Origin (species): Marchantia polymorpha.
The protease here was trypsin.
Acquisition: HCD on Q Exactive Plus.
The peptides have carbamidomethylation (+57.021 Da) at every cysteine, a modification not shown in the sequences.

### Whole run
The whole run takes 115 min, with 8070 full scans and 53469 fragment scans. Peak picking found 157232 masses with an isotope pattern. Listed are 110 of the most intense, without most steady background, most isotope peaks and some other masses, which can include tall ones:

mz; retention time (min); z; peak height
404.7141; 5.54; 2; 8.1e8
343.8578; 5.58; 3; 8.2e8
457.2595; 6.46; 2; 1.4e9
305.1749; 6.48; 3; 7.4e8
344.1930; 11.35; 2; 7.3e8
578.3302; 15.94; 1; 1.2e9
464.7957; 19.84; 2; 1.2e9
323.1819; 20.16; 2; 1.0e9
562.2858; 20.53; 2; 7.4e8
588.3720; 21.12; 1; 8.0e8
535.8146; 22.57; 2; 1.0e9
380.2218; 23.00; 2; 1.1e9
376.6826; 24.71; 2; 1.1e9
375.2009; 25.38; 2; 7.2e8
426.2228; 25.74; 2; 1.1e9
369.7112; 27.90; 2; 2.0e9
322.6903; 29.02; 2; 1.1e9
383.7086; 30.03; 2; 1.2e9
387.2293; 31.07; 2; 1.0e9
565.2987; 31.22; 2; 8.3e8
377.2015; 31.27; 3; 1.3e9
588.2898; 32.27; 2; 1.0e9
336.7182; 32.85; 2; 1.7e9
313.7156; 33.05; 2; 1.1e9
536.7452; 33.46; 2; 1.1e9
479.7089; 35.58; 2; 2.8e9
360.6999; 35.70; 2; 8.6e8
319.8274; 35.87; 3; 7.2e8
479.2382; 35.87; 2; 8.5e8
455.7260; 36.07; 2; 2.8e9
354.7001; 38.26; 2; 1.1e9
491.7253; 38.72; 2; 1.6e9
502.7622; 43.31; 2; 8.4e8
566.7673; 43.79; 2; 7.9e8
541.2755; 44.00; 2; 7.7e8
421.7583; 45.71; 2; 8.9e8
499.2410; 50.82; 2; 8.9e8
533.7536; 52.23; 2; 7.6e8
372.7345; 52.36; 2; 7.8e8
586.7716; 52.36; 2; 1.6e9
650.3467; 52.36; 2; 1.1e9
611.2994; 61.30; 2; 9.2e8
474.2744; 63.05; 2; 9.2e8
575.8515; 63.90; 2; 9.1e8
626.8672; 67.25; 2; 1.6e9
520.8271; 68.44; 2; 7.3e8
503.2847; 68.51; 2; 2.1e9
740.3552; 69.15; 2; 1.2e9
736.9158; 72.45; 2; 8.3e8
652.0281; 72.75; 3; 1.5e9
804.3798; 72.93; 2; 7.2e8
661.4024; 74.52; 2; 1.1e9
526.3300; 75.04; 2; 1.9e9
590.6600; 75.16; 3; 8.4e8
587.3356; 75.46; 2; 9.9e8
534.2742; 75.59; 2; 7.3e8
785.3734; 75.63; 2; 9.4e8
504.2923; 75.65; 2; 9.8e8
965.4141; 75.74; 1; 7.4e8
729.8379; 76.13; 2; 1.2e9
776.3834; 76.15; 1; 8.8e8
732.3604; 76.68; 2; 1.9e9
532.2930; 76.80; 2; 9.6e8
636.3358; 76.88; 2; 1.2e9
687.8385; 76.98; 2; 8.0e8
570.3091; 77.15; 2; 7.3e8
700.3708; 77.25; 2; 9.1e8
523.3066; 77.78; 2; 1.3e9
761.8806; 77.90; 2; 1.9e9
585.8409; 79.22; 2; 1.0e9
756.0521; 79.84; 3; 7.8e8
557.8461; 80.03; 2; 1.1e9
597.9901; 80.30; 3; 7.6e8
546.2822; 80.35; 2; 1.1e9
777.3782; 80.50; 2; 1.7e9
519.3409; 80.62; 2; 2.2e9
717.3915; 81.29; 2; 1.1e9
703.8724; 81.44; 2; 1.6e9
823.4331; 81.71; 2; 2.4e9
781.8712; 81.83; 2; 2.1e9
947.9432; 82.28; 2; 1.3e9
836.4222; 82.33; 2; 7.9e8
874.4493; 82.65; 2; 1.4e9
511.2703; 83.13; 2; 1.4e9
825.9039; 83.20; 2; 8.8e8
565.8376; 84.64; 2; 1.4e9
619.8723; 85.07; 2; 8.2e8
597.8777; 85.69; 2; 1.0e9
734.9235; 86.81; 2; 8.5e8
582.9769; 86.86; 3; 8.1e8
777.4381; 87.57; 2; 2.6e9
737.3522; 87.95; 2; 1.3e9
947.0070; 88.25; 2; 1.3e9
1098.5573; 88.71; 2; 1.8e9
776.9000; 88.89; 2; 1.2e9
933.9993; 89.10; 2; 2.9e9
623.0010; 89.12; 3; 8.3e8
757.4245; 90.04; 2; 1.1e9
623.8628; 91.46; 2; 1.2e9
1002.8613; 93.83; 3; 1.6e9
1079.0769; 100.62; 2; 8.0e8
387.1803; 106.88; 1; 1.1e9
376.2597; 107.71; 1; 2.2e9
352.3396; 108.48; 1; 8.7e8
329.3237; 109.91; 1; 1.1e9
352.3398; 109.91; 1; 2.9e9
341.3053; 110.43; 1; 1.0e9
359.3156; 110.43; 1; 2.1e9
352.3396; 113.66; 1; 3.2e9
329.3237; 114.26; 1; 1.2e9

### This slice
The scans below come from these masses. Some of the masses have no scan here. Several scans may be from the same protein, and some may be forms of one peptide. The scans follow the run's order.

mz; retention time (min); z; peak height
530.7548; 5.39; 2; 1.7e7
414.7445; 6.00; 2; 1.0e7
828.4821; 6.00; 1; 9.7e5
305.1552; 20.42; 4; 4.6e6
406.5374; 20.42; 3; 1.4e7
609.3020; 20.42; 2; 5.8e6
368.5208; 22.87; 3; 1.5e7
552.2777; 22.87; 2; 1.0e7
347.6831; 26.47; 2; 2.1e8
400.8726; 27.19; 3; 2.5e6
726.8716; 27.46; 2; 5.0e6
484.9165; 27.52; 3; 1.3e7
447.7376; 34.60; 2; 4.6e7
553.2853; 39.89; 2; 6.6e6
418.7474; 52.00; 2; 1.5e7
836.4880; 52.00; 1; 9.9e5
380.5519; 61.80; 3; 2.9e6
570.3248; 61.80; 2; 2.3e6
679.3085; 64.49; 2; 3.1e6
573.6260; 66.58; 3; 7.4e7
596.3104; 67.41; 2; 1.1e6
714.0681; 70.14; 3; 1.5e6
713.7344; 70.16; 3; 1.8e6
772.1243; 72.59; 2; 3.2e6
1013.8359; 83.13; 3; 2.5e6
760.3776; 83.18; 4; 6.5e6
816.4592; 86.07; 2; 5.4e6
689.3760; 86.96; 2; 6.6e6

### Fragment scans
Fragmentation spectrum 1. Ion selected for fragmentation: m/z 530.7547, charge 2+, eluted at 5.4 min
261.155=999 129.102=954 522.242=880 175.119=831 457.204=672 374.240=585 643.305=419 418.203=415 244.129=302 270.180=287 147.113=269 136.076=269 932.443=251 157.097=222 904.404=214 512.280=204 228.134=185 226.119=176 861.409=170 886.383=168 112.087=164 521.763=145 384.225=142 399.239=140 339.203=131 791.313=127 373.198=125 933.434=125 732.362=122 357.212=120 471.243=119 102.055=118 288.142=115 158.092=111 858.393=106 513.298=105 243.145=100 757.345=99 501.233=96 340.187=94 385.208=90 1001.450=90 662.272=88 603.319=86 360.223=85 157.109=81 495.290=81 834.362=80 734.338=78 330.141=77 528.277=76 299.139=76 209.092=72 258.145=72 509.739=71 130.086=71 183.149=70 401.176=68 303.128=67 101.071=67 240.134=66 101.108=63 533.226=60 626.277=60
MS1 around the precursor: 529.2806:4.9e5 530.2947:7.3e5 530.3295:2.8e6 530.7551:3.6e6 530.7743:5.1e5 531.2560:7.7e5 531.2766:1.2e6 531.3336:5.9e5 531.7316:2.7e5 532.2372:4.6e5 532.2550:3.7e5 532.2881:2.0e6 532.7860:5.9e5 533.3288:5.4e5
Best match: RIEEDNER
Assignment confidence: confident
Source protein: UBA domain-containing protein (AXG93_2550s1560, A0A176VMJ1)
Ion assignments: 102.055: imm. E, 112.087: imm. R-NH3, 157.109: y1-H2O+, 158.092: y1-NH3+, 175.119: y1+, 399.239: b3+, 401.176: y3-NH3+, 418.203: y3+, 522.242: parent-NH3++, 528.277: b4+, 533.226: y4+, 626.277: b5-NH3+, 643.305: b5+, 662.272: y5+, 757.345: b6+, 791.313: y6+, 858.393: a7+, 886.383: b7+, 904.404: y7+

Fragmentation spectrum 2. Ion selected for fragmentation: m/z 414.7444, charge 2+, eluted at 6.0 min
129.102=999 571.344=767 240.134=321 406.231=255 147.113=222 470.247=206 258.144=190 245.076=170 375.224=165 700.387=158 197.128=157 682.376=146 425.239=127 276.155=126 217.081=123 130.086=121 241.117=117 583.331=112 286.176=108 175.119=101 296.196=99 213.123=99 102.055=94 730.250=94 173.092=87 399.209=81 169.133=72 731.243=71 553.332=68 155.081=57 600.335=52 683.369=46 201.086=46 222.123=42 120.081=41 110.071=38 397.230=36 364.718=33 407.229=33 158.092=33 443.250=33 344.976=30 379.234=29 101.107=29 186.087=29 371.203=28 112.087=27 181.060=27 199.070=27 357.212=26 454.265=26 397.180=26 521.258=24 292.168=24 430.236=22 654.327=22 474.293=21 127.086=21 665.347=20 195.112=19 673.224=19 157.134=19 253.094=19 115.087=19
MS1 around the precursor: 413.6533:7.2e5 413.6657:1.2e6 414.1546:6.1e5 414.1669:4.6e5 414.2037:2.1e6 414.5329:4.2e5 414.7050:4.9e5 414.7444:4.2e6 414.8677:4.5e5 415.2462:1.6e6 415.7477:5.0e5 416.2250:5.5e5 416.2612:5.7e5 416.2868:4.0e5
Best match: KEPVVEK
Assignment confidence: fairly confident
Ion assignments: 101.107: a1+, 102.055: imm. E, 129.102: y1-H2O+, 130.086: y1-NH3+, 147.113: y1+, 169.133: int PV-CO, 197.128: int PV, 240.134: b2-H2O+, 241.117: b2-NH3+, 258.144: b2+, 276.155: y2+, 286.176: y5++, 296.196: int PVV, 357.212: y3-H2O+, 375.224: y3+, 406.231: parent-NH3++, 425.239: int EPVV, 454.265: b4+, 474.293: y4+, 553.332: b5+, 571.344: y5+, 665.347: b6-NH3+, 682.376: b6+, 700.387: y6+

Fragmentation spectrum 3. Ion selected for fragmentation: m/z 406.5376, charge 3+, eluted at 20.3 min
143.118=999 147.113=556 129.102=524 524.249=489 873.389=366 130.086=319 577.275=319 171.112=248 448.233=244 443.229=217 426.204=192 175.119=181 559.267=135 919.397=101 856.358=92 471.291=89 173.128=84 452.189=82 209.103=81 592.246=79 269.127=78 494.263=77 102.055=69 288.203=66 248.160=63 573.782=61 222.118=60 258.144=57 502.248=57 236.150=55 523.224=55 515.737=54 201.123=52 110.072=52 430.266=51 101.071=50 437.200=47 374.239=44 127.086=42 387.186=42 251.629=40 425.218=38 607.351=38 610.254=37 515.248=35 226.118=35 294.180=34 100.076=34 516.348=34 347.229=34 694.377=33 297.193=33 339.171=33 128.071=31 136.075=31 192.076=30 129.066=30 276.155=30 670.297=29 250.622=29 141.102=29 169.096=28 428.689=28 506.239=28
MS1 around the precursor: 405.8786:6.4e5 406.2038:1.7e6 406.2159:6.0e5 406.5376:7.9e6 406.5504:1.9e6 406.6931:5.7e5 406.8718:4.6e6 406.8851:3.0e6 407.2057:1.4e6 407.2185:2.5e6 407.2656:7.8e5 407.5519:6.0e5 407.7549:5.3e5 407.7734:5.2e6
Best match: AHGGEASIM[+15.9949]VTK as its M+1 isotope
Assignment confidence: confident
Source protein: mannose-1-phosphate guanylyltransferase (AXG93_4893s1040, A0A176WHS8)
Ion assignments: 102.055: imm. E, 110.072: imm. H, 129.102: y1-H2O+, 130.086: y1-NH3+, 147.113: y1+, 209.103: b2+, 248.160: y2+, 347.229: y3+, 430.266: y4-CH4SO+, 452.189: b5+, 494.263: y4+, 523.224: b6+, 592.246: b7-H2O+, 607.351: y5+, 610.254: b7+, 694.377: y6+

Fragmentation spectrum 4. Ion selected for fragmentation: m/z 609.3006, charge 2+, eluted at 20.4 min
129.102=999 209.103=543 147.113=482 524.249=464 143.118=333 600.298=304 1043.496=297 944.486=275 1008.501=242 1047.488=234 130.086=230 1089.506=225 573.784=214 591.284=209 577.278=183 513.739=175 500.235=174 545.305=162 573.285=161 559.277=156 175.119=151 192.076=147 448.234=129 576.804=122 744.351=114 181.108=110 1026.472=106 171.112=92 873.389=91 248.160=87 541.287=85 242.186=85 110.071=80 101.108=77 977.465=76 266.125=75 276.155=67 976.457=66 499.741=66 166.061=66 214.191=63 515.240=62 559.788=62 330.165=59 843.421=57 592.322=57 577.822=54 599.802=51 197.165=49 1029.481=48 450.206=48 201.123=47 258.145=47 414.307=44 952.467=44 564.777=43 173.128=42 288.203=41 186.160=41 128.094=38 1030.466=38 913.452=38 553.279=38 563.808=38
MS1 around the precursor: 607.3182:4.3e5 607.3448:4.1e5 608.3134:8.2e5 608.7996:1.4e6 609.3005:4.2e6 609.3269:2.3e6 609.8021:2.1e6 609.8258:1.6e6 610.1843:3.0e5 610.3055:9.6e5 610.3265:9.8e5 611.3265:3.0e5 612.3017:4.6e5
Best match: AHGGEASIM[+15.9949]VTK as its M+1 isotope
Assignment confidence: tentative
Source protein: mannose-1-phosphate guanylyltransferase (AXG93_4893s1040, A0A176WHS8), if the peptide is right
Ion assignments: 101.108: imm. K, 110.071: imm. H, 129.102: y1-H2O+, 130.086: y1-NH3+, 147.113: y1+, 181.108: a2+, 209.103: b2+, 248.160: y2+, 266.125: b3+, 541.287: y11-CH4SO++, 573.285: y11++, 573.784: y11++ M+1, 576.804: parent-CH4SO++, 599.802: parent-H2O++, 600.298: parent-H2O++ M+1, 1008.501: y10+

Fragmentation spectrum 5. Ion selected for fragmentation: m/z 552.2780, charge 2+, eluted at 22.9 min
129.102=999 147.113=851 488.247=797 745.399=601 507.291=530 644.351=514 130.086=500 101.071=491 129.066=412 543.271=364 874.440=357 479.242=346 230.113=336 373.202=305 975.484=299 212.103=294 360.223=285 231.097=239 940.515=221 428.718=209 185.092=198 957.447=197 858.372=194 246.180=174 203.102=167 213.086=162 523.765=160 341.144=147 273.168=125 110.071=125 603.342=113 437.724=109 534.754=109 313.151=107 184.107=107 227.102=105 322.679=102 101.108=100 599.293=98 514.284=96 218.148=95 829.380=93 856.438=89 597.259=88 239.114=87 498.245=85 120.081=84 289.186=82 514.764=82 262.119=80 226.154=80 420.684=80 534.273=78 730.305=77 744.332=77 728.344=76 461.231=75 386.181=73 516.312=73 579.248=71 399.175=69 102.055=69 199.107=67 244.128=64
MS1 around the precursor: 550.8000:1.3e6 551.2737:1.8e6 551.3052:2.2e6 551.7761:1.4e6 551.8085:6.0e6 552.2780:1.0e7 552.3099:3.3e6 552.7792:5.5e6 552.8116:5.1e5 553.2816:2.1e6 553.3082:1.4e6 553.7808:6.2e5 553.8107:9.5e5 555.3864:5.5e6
Best match: GATETHFNVK
Assignment confidence: confident
Source protein: Fe-S metabolism associated domain-containing protein (Mp_7g18130, A0AAF6C0Z7)
Ion assignments: 101.071: a2+, 101.108: imm. K, 102.055: imm. E, 110.071: imm. H, 120.081: imm. F, 129.066: b2+, 129.102: y1-H2O+, 130.086: y1-NH3+, 147.113: y1+, 203.102: int TE-CO, 212.103: b3-H2O+, 213.086: int TE-H2O, 230.113: b3+, 231.097: int TE, 239.114: int TH, 246.180: y2+, 262.119: int FN, 322.679: y5++, 341.144: b4-H2O+, 360.223: y3+, 373.202: y6++, 386.181: int THF, 399.175: int HFN, 420.684: b8-H2O++, 428.718: y7-H2O++, 437.724: y7++, 479.242: y8-H2O++, 488.247: y8++, 498.245: int HFNV, 507.291: y4+, 514.764: y9-H2O++, 523.765: y9++, 543.271: parent-H2O++, 579.248: b6-H2O+, 597.259: b6+, 644.351: y5+, 744.332: b7+, 745.399: y6+, 858.372: b8+, 874.440: y7+, 957.447: b9+, 975.484: y8+

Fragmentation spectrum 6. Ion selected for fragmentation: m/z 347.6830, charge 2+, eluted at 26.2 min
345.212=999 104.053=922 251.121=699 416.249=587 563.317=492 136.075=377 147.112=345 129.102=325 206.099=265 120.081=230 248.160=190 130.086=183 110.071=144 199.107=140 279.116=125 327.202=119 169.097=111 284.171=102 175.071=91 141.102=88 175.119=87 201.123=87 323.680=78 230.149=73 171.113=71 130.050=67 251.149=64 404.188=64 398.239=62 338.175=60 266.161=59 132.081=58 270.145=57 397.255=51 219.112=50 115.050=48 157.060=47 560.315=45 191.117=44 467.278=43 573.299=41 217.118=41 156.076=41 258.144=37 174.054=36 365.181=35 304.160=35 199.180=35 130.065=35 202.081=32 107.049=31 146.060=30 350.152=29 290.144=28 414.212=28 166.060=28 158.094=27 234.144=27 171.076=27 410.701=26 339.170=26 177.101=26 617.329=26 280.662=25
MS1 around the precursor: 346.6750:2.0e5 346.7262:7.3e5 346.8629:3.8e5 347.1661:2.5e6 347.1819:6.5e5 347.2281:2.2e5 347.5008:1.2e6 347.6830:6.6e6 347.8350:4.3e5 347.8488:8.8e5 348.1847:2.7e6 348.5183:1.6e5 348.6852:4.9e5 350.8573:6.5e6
Best match: unidentified

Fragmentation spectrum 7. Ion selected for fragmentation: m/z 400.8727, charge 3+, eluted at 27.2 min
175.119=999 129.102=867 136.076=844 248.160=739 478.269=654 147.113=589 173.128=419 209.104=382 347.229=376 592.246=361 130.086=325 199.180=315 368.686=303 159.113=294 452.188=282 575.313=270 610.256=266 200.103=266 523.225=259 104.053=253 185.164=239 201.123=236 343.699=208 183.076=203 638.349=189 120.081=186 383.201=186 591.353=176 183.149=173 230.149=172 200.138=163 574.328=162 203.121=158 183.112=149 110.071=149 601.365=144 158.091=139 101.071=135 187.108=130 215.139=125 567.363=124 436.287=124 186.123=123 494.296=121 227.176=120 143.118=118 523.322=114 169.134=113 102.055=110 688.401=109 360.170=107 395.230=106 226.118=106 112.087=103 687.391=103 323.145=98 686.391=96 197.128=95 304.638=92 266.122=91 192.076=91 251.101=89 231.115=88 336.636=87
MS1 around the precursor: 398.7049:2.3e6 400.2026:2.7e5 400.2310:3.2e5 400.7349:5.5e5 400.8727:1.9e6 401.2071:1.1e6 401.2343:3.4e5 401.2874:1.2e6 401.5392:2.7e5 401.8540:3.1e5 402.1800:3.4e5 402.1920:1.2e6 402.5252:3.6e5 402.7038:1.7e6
Best match: AHGGEASIMVTK
Assignment confidence: confident
Source protein: mannose-1-phosphate guanylyltransferase (AXG93_4893s1040, A0A176WHS8)
Ion assignments: 102.055: imm. E, 104.053: imm. M, 110.071: imm. H, 129.102: y1-H2O+, 130.086: y1-NH3+, 147.113: y1+, 209.104: b2+, 230.149: y2-H2O+, 248.160: y2+, 266.122: b3+, 323.145: b4+, 347.229: y3+, 452.188: b5+, 478.269: y4+, 523.225: b6+, 574.328: y5-NH3+, 591.353: y5+, 592.246: b7-H2O+, 610.256: b7+

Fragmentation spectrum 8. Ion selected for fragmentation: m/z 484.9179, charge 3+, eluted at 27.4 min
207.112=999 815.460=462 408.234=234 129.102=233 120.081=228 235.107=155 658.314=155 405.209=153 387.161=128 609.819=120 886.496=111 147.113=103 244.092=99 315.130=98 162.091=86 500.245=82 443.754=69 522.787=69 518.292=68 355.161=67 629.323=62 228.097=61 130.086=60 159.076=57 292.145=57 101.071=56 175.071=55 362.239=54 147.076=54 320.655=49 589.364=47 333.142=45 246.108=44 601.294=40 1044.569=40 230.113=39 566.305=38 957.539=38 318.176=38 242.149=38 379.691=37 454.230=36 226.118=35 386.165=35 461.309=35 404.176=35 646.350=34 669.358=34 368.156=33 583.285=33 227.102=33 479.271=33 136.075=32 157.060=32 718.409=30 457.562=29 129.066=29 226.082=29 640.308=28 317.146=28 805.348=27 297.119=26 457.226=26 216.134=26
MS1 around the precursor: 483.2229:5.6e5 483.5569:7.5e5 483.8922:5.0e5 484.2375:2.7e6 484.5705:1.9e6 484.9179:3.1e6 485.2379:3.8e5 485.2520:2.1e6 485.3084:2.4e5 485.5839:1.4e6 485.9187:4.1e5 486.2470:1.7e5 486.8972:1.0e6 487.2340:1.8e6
Best match: SFSSSAAPEQVSKK
Assignment confidence: confident
Source protein: Fe-S metabolism associated domain-containing protein (Mp_7g18130, A0AAF6C0Z7)
Ion assignments: 101.071: imm. Q, 120.081: imm. F, 129.102: y1-H2O+, 130.086: y1-NH3+, 147.076: int SS-CO, 147.113: y1+, 157.060: int SS-H2O, 159.076: int SA, 175.071: int SS, 207.112: a2+, 216.134: int SK, 227.102: int PE, 228.097: int SSA-H2O, 230.113: int SAA, 235.107: b2+, 246.108: int SSA, 317.146: int SSAA, 333.142: int SSSA, 355.161: int PEQ, 362.239: y3+, 408.234: y7++, 443.754: y8++, 454.230: int PEQV, 461.309: y4+, 479.271: y9++, 522.787: y10++, 566.305: y11++, 589.364: y5+, 609.819: y12++, 669.358: int PEQVSK, 718.409: y6+, 815.460: y7+, 886.496: y8+, 957.539: y9+, 1044.569: y10+

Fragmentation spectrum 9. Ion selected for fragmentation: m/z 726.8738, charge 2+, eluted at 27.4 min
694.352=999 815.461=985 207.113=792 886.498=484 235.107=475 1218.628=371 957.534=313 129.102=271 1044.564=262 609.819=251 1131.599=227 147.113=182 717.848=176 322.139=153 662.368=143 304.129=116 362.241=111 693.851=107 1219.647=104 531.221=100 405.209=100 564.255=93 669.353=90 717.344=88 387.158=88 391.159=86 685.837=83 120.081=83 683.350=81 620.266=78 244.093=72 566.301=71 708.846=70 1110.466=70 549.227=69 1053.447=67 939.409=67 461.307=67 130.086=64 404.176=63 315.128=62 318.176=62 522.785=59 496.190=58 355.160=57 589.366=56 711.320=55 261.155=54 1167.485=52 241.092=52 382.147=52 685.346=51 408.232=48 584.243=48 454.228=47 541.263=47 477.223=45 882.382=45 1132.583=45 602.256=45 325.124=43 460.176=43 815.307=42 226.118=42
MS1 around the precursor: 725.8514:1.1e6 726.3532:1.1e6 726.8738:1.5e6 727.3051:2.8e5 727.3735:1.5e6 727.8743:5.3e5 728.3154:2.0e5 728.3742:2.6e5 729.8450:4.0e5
The same neutral mass as scan 8, in a different charge state and at about the same time. Shared peaks include that scan's y7+, y7++, y8+, y9+, y10+, y10++, y11++ and y12++.
Best match: SFSSSAAPEQVSKK
Assignment confidence: confident
Source protein: Fe-S metabolism associated domain-containing protein (Mp_7g18130, A0AAF6C0Z7)
Ion assignments: 120.081: imm. F, 129.102: y1-H2O+, 130.086: y1-NH3+, 147.113: y1+, 207.113: a2+, 235.107: b2+, 304.129: b3-H2O+, 322.139: b3+, 355.160: int PEQ, 362.241: y3+, 391.159: b4-H2O+, 408.232: y7++, 454.228: int PEQV, 461.307: y4+, 522.785: y10++, 541.263: int PEQVS, 549.227: b6-H2O+, 566.301: y11++, 589.366: y5+, 609.819: y12++, 620.266: b7-H2O+, 669.353: int PEQVSK, 683.350: y13++, 815.461: y7+, 886.498: y8+, 957.534: y9+, 1044.564: y10+, 1131.599: y11+, 1218.628: y12+

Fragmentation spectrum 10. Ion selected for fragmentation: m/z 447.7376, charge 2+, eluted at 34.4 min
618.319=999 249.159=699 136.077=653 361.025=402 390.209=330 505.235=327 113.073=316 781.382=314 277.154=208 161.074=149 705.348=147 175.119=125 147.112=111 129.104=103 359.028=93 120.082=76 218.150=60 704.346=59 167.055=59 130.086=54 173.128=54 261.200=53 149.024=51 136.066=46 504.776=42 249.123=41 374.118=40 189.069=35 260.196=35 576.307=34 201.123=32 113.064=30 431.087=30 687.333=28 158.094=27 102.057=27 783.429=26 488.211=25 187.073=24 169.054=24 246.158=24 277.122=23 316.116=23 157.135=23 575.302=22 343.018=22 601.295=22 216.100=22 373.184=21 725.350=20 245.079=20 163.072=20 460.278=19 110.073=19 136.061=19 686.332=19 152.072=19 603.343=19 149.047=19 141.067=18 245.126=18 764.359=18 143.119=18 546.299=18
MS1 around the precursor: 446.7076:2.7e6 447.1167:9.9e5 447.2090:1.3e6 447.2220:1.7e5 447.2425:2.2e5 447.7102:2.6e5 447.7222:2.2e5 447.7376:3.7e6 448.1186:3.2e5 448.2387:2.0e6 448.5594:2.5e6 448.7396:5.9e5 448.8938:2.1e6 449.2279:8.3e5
Best match: LYLDSQR
Assignment confidence: leaning
Other contenders: LYLDQSR [doubtful]
Source protein: mannose-1-phosphate guanylyltransferase (AXG93_4893s1040, A0A176WHS8), if the peptide is right
Ion assignments for the first candidate: 136.077: imm. Y, 158.094: y1-NH3+, 175.119: y1+, 249.159: a2+, 277.154: b2+, 373.184: y3-NH3+, 390.209: y3+, 488.211: y4-NH3+, 505.235: y4+, 601.295: y5-NH3+, 618.319: y5+, 764.359: y6-NH3+, 781.382: y6+

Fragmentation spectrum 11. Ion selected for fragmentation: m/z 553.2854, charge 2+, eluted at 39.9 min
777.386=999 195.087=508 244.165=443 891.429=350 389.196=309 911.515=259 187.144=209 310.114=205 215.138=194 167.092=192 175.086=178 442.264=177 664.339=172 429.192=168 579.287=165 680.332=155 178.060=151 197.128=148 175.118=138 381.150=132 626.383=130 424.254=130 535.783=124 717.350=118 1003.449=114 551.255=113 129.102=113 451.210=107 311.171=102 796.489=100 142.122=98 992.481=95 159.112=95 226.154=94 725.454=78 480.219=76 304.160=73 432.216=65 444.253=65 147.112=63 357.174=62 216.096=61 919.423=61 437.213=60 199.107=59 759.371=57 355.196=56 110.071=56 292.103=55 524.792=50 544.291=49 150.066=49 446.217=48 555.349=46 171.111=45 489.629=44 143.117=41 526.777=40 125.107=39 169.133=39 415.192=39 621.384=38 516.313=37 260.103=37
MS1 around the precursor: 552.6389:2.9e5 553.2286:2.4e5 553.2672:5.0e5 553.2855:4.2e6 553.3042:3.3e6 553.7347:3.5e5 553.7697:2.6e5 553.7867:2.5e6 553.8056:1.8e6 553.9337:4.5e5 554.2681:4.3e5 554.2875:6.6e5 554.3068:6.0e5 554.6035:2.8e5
Best match: LTNPTFQER
Assignment confidence: confident
Source protein: UBA domain-containing protein (AXG93_2550s1560, A0A176VMJ1)
Ion assignments: 175.118: y1+, 187.144: a2+, 197.128: b2-H2O+, 215.138: b2+, 304.160: y2+, 311.171: b3-H2O+, 389.196: y6++, 415.192: y3-NH3+, 432.216: y3+, 437.213: y7-H2O++, 446.217: y7++, 579.287: y4+, 680.332: y5+, 759.371: y6-H2O+, 777.386: y6+, 891.429: y7+, 992.481: y8+
Likely interfering peptide: GHDAVALPTPK/2 at m/z 553.30, with 147.112: y1+, 195.087: b2+, 244.165: y2+, 310.114: b3+, 381.150: b4+, 442.264: y4+, 480.219: b5+, 551.255: b6+, 555.349: y5+, 626.383: y6+, 664.339: b7+, 725.454: y7+, 796.489: y8+, 911.515: y9+

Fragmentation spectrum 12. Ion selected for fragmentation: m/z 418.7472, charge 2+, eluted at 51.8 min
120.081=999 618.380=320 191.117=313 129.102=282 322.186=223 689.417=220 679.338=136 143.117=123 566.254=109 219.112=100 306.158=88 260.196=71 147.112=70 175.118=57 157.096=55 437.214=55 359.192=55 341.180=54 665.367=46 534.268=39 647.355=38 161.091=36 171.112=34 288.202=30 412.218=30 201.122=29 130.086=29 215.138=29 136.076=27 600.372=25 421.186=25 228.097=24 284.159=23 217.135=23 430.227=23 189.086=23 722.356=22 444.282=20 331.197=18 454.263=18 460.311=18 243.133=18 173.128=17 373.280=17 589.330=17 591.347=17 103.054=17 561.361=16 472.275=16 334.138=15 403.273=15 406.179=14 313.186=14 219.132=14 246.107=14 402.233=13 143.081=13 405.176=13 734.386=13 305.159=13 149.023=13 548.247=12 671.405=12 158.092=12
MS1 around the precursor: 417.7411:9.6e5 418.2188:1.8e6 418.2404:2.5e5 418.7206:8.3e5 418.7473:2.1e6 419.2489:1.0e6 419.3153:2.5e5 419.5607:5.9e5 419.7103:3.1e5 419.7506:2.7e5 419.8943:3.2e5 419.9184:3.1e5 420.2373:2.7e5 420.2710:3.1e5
Best match: FAGTSLIK
Assignment confidence: confident
Source protein: Fe-S metabolism associated domain-containing protein (Mp_7g18130, A0AAF6C0Z7)
Ion assignments: 120.081: imm. F, 129.102: y1-H2O+, 130.086: y1-NH3+, 147.112: y1+, 161.091: int TS-CO, 173.128: int SL-CO, 189.086: int TS, 191.117: a2+, 201.122: int SL, 219.112: b2+, 228.097: int GTS-H2O, 246.107: int GTS, 260.196: y2+, 359.192: int GTSL, 373.280: y3+, 460.311: y4+, 561.361: y5+, 600.372: y6-H2O+, 618.380: y6+, 671.405: y7-H2O+, 689.417: y7+

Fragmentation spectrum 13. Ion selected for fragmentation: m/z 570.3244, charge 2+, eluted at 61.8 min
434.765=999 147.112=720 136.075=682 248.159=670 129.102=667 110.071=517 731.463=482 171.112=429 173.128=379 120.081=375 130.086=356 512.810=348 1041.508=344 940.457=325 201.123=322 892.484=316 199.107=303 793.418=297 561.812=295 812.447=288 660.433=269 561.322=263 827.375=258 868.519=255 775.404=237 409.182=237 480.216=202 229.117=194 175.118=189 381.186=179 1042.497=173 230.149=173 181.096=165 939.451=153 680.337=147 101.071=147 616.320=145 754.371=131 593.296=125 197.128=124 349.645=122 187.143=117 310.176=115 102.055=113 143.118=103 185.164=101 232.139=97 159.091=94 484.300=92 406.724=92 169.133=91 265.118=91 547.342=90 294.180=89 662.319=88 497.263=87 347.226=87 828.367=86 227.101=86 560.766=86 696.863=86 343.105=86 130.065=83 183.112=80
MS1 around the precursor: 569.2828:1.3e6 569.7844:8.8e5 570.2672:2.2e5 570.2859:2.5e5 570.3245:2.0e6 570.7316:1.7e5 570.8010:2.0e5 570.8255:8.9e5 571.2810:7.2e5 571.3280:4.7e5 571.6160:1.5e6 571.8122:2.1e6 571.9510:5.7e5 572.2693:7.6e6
Best match: N[+0.9840]GVHALSLVTK
Assignment confidence: confident
Source protein: Fe-S metabolism associated domain-containing protein (Mp_7g18130, A0AAF6C0Z7)
Ion assignments: 110.071: imm. H, 129.102: y1-H2O+, 130.086: y1-NH3+, 147.112: y1+, 173.128: int LS-CO, 183.112: int LS-H2O, 201.123: int LS, 230.149: y2-H2O+, 248.159: y2+, 347.226: y3+, 381.186: a4+, 409.182: b4+, 434.765: y8++, 480.216: b5+, 484.300: y9++, 497.263: b10++, 512.810: y10++, 547.342: y5+, 561.322: parent-H2O++, 561.812: parent-NH3++, 593.296: b6+, 660.433: y6+, 662.319: b7-H2O+, 680.337: b7+, 731.463: y7+, 775.404: b8-H2O+, 793.418: b8+, 868.519: y8+, 892.484: b9+

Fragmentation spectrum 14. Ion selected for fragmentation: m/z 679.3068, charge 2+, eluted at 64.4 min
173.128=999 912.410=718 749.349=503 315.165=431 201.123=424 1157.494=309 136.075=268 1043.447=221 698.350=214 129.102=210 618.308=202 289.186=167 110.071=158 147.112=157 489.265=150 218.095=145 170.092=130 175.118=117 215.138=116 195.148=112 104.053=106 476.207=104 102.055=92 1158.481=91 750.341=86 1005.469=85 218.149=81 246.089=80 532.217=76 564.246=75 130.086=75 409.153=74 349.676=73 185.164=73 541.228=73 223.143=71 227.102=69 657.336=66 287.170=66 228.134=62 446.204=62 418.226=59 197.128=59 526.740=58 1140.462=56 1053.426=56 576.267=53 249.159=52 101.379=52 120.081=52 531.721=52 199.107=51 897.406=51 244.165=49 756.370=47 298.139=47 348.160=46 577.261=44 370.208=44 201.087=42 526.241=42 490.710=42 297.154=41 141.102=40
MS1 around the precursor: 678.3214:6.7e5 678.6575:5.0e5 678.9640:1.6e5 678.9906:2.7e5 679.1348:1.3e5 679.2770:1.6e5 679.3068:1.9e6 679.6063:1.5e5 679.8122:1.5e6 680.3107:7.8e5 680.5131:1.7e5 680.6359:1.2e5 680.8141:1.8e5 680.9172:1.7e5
Best match: SLNMYMEAEAAK
Assignment confidence: confident
Source protein: Fe-S metabolism associated domain-containing protein (Mp_7g18130, A0AAF6C0Z7)
Ion assignments: 102.055: imm. E, 104.053: imm. M, 129.102: y1-H2O+, 130.086: y1-NH3+, 136.075: imm. Y, 147.112: y1+, 173.128: a2+, 201.087: int EA, 201.123: b2+, 218.095: int NM-CO, 218.149: y2+, 228.134: int LN, 246.089: int NM, 287.170: a3+, 289.186: y3+, 297.154: b3-H2O+, 298.139: b3-NH3+, 315.165: b3+, 409.153: int NMY, 418.226: y4+, 446.204: b4+, 489.265: y5+, 618.308: y6+, 749.349: y7+, 912.410: y8+, 1043.447: y9+, 1140.462: b10+, 1157.494: y10+

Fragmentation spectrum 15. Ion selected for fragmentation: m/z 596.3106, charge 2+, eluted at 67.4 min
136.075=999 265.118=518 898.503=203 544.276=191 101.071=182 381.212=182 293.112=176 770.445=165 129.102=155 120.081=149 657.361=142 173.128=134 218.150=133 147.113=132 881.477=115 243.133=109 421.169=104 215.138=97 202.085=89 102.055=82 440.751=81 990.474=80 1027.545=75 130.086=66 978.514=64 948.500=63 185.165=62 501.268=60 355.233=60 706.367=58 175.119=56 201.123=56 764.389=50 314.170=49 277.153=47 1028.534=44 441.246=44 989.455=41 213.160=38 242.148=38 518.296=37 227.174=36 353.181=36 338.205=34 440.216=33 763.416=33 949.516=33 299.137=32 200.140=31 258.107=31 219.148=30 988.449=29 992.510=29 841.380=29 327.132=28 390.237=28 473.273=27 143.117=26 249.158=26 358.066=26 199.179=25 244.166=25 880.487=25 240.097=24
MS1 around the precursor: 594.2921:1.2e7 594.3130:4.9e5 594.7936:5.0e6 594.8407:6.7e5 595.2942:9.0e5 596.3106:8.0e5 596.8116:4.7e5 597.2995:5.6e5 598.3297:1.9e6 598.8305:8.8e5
Best match: YEQLLYYAK as its M+1 isotope
Assignment confidence: confident
Source protein: Fe-S metabolism associated domain-containing protein (Mp_7g18130, A0AAF6C0Z7)
Ion assignments: 101.071: imm. Q, 102.055: imm. E, 129.102: y1-H2O+, 130.086: y1-NH3+, 136.075: imm. Y, 147.113: y1+, 199.179: int LL-CO, 200.140: y2-H2O+, 201.123: y2-NH3+, 218.150: y2+, 227.174: int LL, 240.097: int EQ-H2O, 242.148: int QL, 249.158: int LY-CO, 258.107: int EQ, 265.118: a2+, 277.153: int LY, 293.112: b2+, 299.137: int YY-CO, 327.132: int YY, 355.233: int QLL, 381.212: y3+, 390.237: int LLY, 421.169: b3+, 440.216: int LYY, 441.246: y7-NH3++, 518.296: int QLLY, 544.276: y4+, 657.361: y5+, 770.445: y6+, 881.477: y7-NH3+, 898.503: y7+, 1027.545: y8+

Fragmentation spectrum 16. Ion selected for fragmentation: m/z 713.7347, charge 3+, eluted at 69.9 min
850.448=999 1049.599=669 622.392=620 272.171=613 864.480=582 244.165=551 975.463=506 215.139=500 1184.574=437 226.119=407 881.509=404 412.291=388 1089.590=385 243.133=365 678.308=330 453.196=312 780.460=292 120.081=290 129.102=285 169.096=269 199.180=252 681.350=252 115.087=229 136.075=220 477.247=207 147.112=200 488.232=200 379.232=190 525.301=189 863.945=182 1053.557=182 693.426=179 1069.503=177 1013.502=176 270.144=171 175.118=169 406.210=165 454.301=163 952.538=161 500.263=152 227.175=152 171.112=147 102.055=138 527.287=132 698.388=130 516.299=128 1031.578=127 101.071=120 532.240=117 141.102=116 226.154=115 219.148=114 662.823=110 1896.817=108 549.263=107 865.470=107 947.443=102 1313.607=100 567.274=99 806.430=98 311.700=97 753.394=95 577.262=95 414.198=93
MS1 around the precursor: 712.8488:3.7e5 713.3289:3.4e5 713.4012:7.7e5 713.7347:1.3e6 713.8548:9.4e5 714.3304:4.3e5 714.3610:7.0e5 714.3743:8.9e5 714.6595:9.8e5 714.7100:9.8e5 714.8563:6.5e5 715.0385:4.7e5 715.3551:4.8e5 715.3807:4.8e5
Best match: KLGLPPEEPQPATSAPAPIPK as its M+1 isotope
Assignment confidence: confident
Source protein: UBA domain-containing protein (AXG93_2550s1560, A0A176VMJ1)
Ion assignments: 101.071: imm. Q, 102.055: imm. E, 129.102: y1-H2O+, 141.102: b3-H2O++, 147.112: y1+, 226.154: y2-H2O+, 244.165: y2+, 270.144: int PAT, 311.700: y6++, 379.232: int PAPI, 412.291: b4+, 453.196: int PPEE, 454.301: y4+, 516.299: y11-H2O++, 525.301: y11++, 622.392: y6+, 678.308: int PPEEPQ, 693.426: y7+, 780.460: y8+, 863.945: y17++, 864.480: b8+, 881.509: y9+, 952.538: y10+, 1031.578: y11-H2O+, 1049.599: y11+, 1089.590: b10+

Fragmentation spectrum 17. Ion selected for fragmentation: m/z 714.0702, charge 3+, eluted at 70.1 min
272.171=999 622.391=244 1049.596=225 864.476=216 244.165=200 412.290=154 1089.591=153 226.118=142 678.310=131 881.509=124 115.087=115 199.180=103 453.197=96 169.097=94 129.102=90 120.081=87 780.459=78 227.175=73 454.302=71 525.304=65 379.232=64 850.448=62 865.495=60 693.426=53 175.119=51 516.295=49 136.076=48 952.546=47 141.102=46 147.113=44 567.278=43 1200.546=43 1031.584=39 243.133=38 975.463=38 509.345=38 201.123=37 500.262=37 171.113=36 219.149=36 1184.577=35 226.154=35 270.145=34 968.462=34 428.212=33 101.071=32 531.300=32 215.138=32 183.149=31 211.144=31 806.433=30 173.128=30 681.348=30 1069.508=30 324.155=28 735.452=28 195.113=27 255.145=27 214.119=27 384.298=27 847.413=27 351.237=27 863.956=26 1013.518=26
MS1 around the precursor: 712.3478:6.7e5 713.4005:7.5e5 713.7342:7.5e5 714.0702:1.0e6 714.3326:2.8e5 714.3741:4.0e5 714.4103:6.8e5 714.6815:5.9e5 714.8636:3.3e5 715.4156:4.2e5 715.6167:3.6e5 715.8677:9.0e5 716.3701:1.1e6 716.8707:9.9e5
Best match: KLGLPPEEPQPATSAPAPIPK as its M+2 isotope
Assignment confidence: confident
Source protein: UBA domain-containing protein (AXG93_2550s1560, A0A176VMJ1)
Ion assignments: 101.071: imm. Q, 129.102: y1-H2O+, 141.102: b3-H2O++, 147.113: y1+, 226.154: y2-H2O+, 244.165: y2+, 270.145: int PAT, 324.155: int PPE, 379.232: int PAPI, 384.298: a4+, 412.290: b4+, 428.212: int PATSA, 453.197: int PPEE, 454.302: y4+, 509.345: b5+, 516.295: y11-H2O++, 525.304: y11++, 622.391: y6+, 678.310: int PPEEPQ, 693.426: y7+, 780.459: y8+, 863.956: y17++, 864.476: b8+, 881.509: y9+, 952.546: y10+, 1031.584: y11-H2O+, 1049.596: y11+, 1089.591: b10+

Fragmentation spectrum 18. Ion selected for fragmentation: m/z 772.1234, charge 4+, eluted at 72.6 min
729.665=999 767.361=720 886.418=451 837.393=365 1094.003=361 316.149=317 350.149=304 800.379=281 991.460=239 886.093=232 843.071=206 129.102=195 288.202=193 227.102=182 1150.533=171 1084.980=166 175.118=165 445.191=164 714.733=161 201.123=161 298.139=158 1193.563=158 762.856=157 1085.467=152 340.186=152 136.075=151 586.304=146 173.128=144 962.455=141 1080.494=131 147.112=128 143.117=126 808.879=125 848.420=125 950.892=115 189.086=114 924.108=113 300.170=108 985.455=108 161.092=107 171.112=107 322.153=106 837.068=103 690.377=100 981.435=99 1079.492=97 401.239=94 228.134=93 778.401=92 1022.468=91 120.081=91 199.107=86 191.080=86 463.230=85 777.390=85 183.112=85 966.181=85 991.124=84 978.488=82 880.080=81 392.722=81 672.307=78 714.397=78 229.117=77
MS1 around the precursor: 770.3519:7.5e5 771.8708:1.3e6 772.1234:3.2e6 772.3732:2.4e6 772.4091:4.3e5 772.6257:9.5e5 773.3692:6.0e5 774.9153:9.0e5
Best match: ISDLEQVLPQTEDEDESRTDRPNEIR as its M+1 isotope
Assignment confidence: confident
Source protein: Uncharacterized protein (Mp_3g01730, A0AAF6AWE8)
Ion assignments: 173.128: a2+, 175.118: y1+, 183.112: b2-H2O+, 201.123: b2+, 228.134: int QV, 229.117: int DL, 288.202: y2+, 298.139: b3-H2O+, 316.149: b3+, 392.722: y6++, 445.191: int SDLE, 729.665: y18+++, 767.361: y19+++, 800.379: y20+++, 808.879: y13++, 843.071: y21+++, 886.093: y22+++, 981.435: y16++, 991.124: y25+++, 991.460: y25+++ M+1, 1084.980: b19-NH3++, 1085.467: y18-NH3++, 1094.003: y18++, 1150.533: y19++

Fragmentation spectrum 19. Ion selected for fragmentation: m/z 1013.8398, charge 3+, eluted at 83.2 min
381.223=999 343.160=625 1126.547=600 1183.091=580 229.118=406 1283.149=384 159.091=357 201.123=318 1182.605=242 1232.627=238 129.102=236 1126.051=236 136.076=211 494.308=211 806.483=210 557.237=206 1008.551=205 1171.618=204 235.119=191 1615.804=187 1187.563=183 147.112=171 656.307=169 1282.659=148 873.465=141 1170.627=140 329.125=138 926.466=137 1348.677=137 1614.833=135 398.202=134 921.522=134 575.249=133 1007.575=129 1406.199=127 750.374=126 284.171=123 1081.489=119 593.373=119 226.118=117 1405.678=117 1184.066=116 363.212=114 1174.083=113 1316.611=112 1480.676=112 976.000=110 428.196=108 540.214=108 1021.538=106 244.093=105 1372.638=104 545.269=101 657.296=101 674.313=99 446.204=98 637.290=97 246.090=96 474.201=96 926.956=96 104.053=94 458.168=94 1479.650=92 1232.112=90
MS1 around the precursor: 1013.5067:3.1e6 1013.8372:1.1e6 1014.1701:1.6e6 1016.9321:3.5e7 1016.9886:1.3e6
Best match: VENMTVLGEDVHVSDEIYSN[+0.9840]GGVVLPHK as its M+1 isotope
Assignment confidence: fairly confident
Source protein: mannose-1-phosphate guanylyltransferase (AXG93_4893s1040, A0A176WHS8)
Ion assignments: 104.053: imm. M, 129.102: y1-H2O+, 136.076: imm. Y, 147.112: y1+, 201.123: a2+, 229.118: b2+, 235.119: int PH, 244.093: int EN, 246.090: int NM, 284.171: y2+, 343.160: b3+, 363.212: y3-H2O+, 381.223: y3+, 446.204: a4+, 474.201: b4+, 494.308: y4+, 557.237: b5-H2O+, 575.249: b5+, 593.373: y5+, 656.307: b6-H2O+, 657.296: b6-NH3+, 674.313: b6+, 806.483: y8+, 921.522: y9+, 926.466: y17++, 976.000: y18++, 1008.551: y10+, 1126.547: y21++, 1171.618: y11+, 1174.083: y22-H2O++, 1183.091: y22++, 1187.563: b11+, 1232.627: y23++, 1283.149: y24++, 1348.677: y25++, 1405.678: y26++, 1615.804: y15+

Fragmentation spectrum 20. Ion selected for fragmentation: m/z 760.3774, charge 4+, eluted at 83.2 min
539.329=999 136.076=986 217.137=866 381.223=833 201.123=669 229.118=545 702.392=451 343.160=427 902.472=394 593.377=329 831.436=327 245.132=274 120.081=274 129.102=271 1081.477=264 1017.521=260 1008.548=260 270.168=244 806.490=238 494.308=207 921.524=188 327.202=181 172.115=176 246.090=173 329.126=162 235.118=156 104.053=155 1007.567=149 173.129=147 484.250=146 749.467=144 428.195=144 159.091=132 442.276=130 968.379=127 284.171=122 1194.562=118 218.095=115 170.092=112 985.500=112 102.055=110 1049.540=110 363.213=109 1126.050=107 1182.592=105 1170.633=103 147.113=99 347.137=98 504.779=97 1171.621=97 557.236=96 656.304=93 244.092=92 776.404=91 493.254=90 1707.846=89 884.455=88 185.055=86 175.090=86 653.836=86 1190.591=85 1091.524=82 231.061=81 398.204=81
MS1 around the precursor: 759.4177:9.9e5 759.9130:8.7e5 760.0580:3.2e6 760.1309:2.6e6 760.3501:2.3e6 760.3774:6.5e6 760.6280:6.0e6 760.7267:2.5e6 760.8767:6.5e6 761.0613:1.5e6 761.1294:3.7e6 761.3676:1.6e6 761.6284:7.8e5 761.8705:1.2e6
Best match: VENMTVLGEDVHVSDEIYSN[+0.9840]GGVVLPHK
Assignment confidence: tentative
Other contenders: VENMTVLGEDVHVSDEIYSNGGVVLPHK as its M+1 isotope [tentative]
Source protein: mannose-1-phosphate guanylyltransferase (AXG93_4893s1040, A0A176WHS8)
Ion assignments for the first candidate: 102.055: imm. E, 104.053: imm. M, 129.102: y1-H2O+, 136.076: imm. Y, 147.113: y1+, 201.123: a2+, 229.118: b2+, 284.171: y2+, 329.126: int NMT-H2O, 343.160: b3+, 347.137: int NMT, 363.213: y3-H2O+, 381.223: y3+, 494.308: y4+, 504.779: y10++, 557.236: b5-H2O+, 593.377: y5+, 656.304: b6-H2O+, 749.467: y7+, 806.490: y8+, 921.524: y9+, 1008.548: y10+, 1171.621: y11+

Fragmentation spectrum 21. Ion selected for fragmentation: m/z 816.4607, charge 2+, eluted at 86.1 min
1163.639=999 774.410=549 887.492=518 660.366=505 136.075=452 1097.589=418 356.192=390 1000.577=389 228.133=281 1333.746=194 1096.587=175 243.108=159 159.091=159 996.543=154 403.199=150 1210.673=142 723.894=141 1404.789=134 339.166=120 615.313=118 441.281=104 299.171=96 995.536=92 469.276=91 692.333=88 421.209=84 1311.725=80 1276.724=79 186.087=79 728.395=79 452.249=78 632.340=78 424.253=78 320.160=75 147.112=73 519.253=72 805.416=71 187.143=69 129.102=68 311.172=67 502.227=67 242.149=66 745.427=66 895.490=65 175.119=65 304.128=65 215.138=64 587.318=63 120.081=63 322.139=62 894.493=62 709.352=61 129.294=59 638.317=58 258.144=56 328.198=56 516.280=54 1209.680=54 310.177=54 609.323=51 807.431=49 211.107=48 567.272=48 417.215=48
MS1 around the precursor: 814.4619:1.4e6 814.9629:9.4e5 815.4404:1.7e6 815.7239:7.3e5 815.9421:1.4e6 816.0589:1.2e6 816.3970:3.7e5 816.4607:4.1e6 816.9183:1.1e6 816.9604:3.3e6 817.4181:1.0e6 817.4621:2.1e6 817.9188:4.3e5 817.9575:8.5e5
Best match: INAGIYLLNPSTLSR
Assignment confidence: confident
Source protein: mannose-1-phosphate guanylyltransferase (AXG93_4893s1040, A0A176WHS8)
Ion assignments: 136.075: imm. Y, 175.119: y1+, 186.087: int NA, 187.143: int TL-CO, 211.107: b2-NH3+, 215.138: int TL, 228.133: b2+, 242.149: int AGI, 243.108: int NAG, 299.171: b3+, 328.198: a4+, 339.166: b4-NH3+, 356.192: b4+, 441.281: a5+, 452.249: b5-NH3+, 469.276: b5+, 615.313: b6-NH3+, 632.340: b6+, 660.366: y6+, 728.395: b7-NH3+, 745.427: b7+, 774.410: y7+, 887.492: y8+, 1000.577: y9+, 1163.639: y10+, 1276.724: y11+, 1333.746: y12+, 1404.789: y13+

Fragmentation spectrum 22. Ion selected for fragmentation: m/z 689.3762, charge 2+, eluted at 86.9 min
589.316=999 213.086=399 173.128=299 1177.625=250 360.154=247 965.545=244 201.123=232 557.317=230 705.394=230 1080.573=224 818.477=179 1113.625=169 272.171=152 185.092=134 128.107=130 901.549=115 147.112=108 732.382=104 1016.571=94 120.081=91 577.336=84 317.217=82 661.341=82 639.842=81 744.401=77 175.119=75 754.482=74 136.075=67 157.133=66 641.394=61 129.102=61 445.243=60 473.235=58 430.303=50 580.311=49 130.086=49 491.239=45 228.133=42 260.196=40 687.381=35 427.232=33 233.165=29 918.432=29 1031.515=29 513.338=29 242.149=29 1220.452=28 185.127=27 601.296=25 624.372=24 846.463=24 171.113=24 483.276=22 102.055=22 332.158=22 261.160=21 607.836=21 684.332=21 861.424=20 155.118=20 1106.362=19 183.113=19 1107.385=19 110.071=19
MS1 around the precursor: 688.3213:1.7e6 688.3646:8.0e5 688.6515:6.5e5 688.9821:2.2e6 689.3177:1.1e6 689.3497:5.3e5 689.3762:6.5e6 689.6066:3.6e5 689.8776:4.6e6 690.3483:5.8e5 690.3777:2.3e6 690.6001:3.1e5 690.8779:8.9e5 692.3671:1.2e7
Best match: VTPDFIQM[+15.9949]LGLK
Assignment confidence: confident
Source protein: Fe-S metabolism associated domain-containing protein (Mp_7g18130, A0AAF6C0Z7)
Ion assignments: 120.081: imm. F, 129.102: y1-H2O+, 130.086: y1-NH3+, 147.112: y1+, 171.113: int LG, 173.128: a2+, 183.113: b2-H2O+, 185.092: int PD-CO, 201.123: b2+, 213.086: int PD, 233.165: int FI-CO, 242.149: int IQ, 260.196: y2+, 261.160: int FI, 317.217: y3+, 360.154: int PDF, 430.303: y4+, 473.235: int PDFI, 483.276: y8++, 513.338: y5-CH4SO+, 557.317: y10-CH4SO++, 577.336: y5+, 580.311: y10-H2O++, 589.316: y10++, 601.296: int PDFIQ, 607.836: y11-CH4SO++, 639.842: y11++, 641.394: y6-CH4SO+, 705.394: y6+, 754.482: y7-CH4SO+, 818.477: y7+, 901.549: y8-CH4SO+, 965.545: y8+, 1016.571: y9-CH4SO+, 1080.573: y9+, 1113.625: y10-CH4SO+, 1177.625: y10+

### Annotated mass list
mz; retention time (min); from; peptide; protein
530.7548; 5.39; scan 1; RIEEDNER; UBA domain-containing protein (A0A176VMJ1)
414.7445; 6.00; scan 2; KEPVVEK; -
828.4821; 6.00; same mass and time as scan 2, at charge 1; KEPVVEK; -
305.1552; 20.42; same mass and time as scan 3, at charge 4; AHGGEASIM[+15.9949]VTK as its M+1 isotope; mannose-1-phosphate guanylyltransferase (A0A176WHS8)
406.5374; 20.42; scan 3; AHGGEASIM[+15.9949]VTK as its M+1 isotope; mannose-1-phosphate guanylyltransferase (A0A176WHS8)
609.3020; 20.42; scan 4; AHGGEASIM[+15.9949]VTK as its M+1 isotope (uncertain); mannose-1-phosphate guanylyltransferase (A0A176WHS8), if the peptide is right
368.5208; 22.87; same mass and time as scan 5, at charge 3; GATETHFNVK; Fe-S metabolism associated domain-containing protein (A0AAF6C0Z7)
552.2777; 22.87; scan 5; GATETHFNVK; Fe-S metabolism associated domain-containing protein (A0AAF6C0Z7)
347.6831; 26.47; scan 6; unlabelled; -
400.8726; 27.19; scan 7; AHGGEASIMVTK; mannose-1-phosphate guanylyltransferase (A0A176WHS8)
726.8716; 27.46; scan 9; SFSSSAAPEQVSKK; Fe-S metabolism associated domain-containing protein (A0AAF6C0Z7)
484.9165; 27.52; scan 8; SFSSSAAPEQVSKK; Fe-S metabolism associated domain-containing protein (A0AAF6C0Z7)
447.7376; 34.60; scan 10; LYLDSQR (uncertain); mannose-1-phosphate guanylyltransferase (A0A176WHS8), if the peptide is right
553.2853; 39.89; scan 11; LTNPTFQER; UBA domain-containing protein (A0A176VMJ1)
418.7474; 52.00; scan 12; FAGTSLIK; Fe-S metabolism associated domain-containing protein (A0AAF6C0Z7)
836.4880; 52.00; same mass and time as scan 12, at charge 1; FAGTSLIK; Fe-S metabolism associated domain-containing protein (A0AAF6C0Z7)
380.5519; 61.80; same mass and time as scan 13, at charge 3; N[+0.9840]GVHALSLVTK; Fe-S metabolism associated domain-containing protein (A0AAF6C0Z7)
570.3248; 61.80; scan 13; N[+0.9840]GVHALSLVTK; Fe-S metabolism associated domain-containing protein (A0AAF6C0Z7)
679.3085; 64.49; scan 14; SLNMYMEAEAAK; Fe-S metabolism associated domain-containing protein (A0AAF6C0Z7)
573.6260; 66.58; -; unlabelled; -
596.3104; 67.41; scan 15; YEQLLYYAK as its M+1 isotope; Fe-S metabolism associated domain-containing protein (A0AAF6C0Z7)
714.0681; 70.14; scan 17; KLGLPPEEPQPATSAPAPIPK as its M+2 isotope; UBA domain-containing protein (A0A176VMJ1)
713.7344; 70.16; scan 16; KLGLPPEEPQPATSAPAPIPK as its M+1 isotope; UBA domain-containing protein (A0A176VMJ1)
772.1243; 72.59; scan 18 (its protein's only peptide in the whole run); ISDLEQVLPQTEDEDESRTDRPNEIR as its M+1 isotope; Uncharacterized protein (A0AAF6AWE8) (rests on one peptide)
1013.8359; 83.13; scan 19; VENMTVLGEDVHVSDEIYSN[+0.9840]GGVVLPHK as its M+1 isotope; mannose-1-phosphate guanylyltransferase (A0A176WHS8)
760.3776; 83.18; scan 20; VENMTVLGEDVHVSDEIYSN[+0.9840]GGVVLPHK (uncertain); mannose-1-phosphate guanylyltransferase (A0A176WHS8)
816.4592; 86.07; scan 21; INAGIYLLNPSTLSR; mannose-1-phosphate guanylyltransferase (A0A176WHS8)
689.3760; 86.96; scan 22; VTPDFIQM[+15.9949]LGLK; Fe-S metabolism associated domain-containing protein (A0AAF6C0Z7)

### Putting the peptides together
- Scans 1, 11, 16 and 17: 3 peptides of UBA domain-containing protein (AXG93_2550s1560, A0A176VMJ1). These scans cover residues 256-263, 298-318 and 382-390 of its 445 residues.
- Scans 3, 7, 19, 20 and 21: 3 peptides of mannose-1-phosphate guanylyltransferase (AXG93_4893s1040, A0A176WHS8). These scans cover residues 127-138, 172-186 and 321-348 of its 361 residues. Scans 4 and 10 may belong here too.
- Scans 5, 8, 9, 12, 13, 14, 15 and 22: 7 peptides of Fe-S metabolism associated domain-containing protein (Mp_7g18130, A0AAF6C0Z7). These scans cover residues 119-127, 195-206, 228-239, 272-285, 319-328, 334-341 and 356-366 of its 373 residues.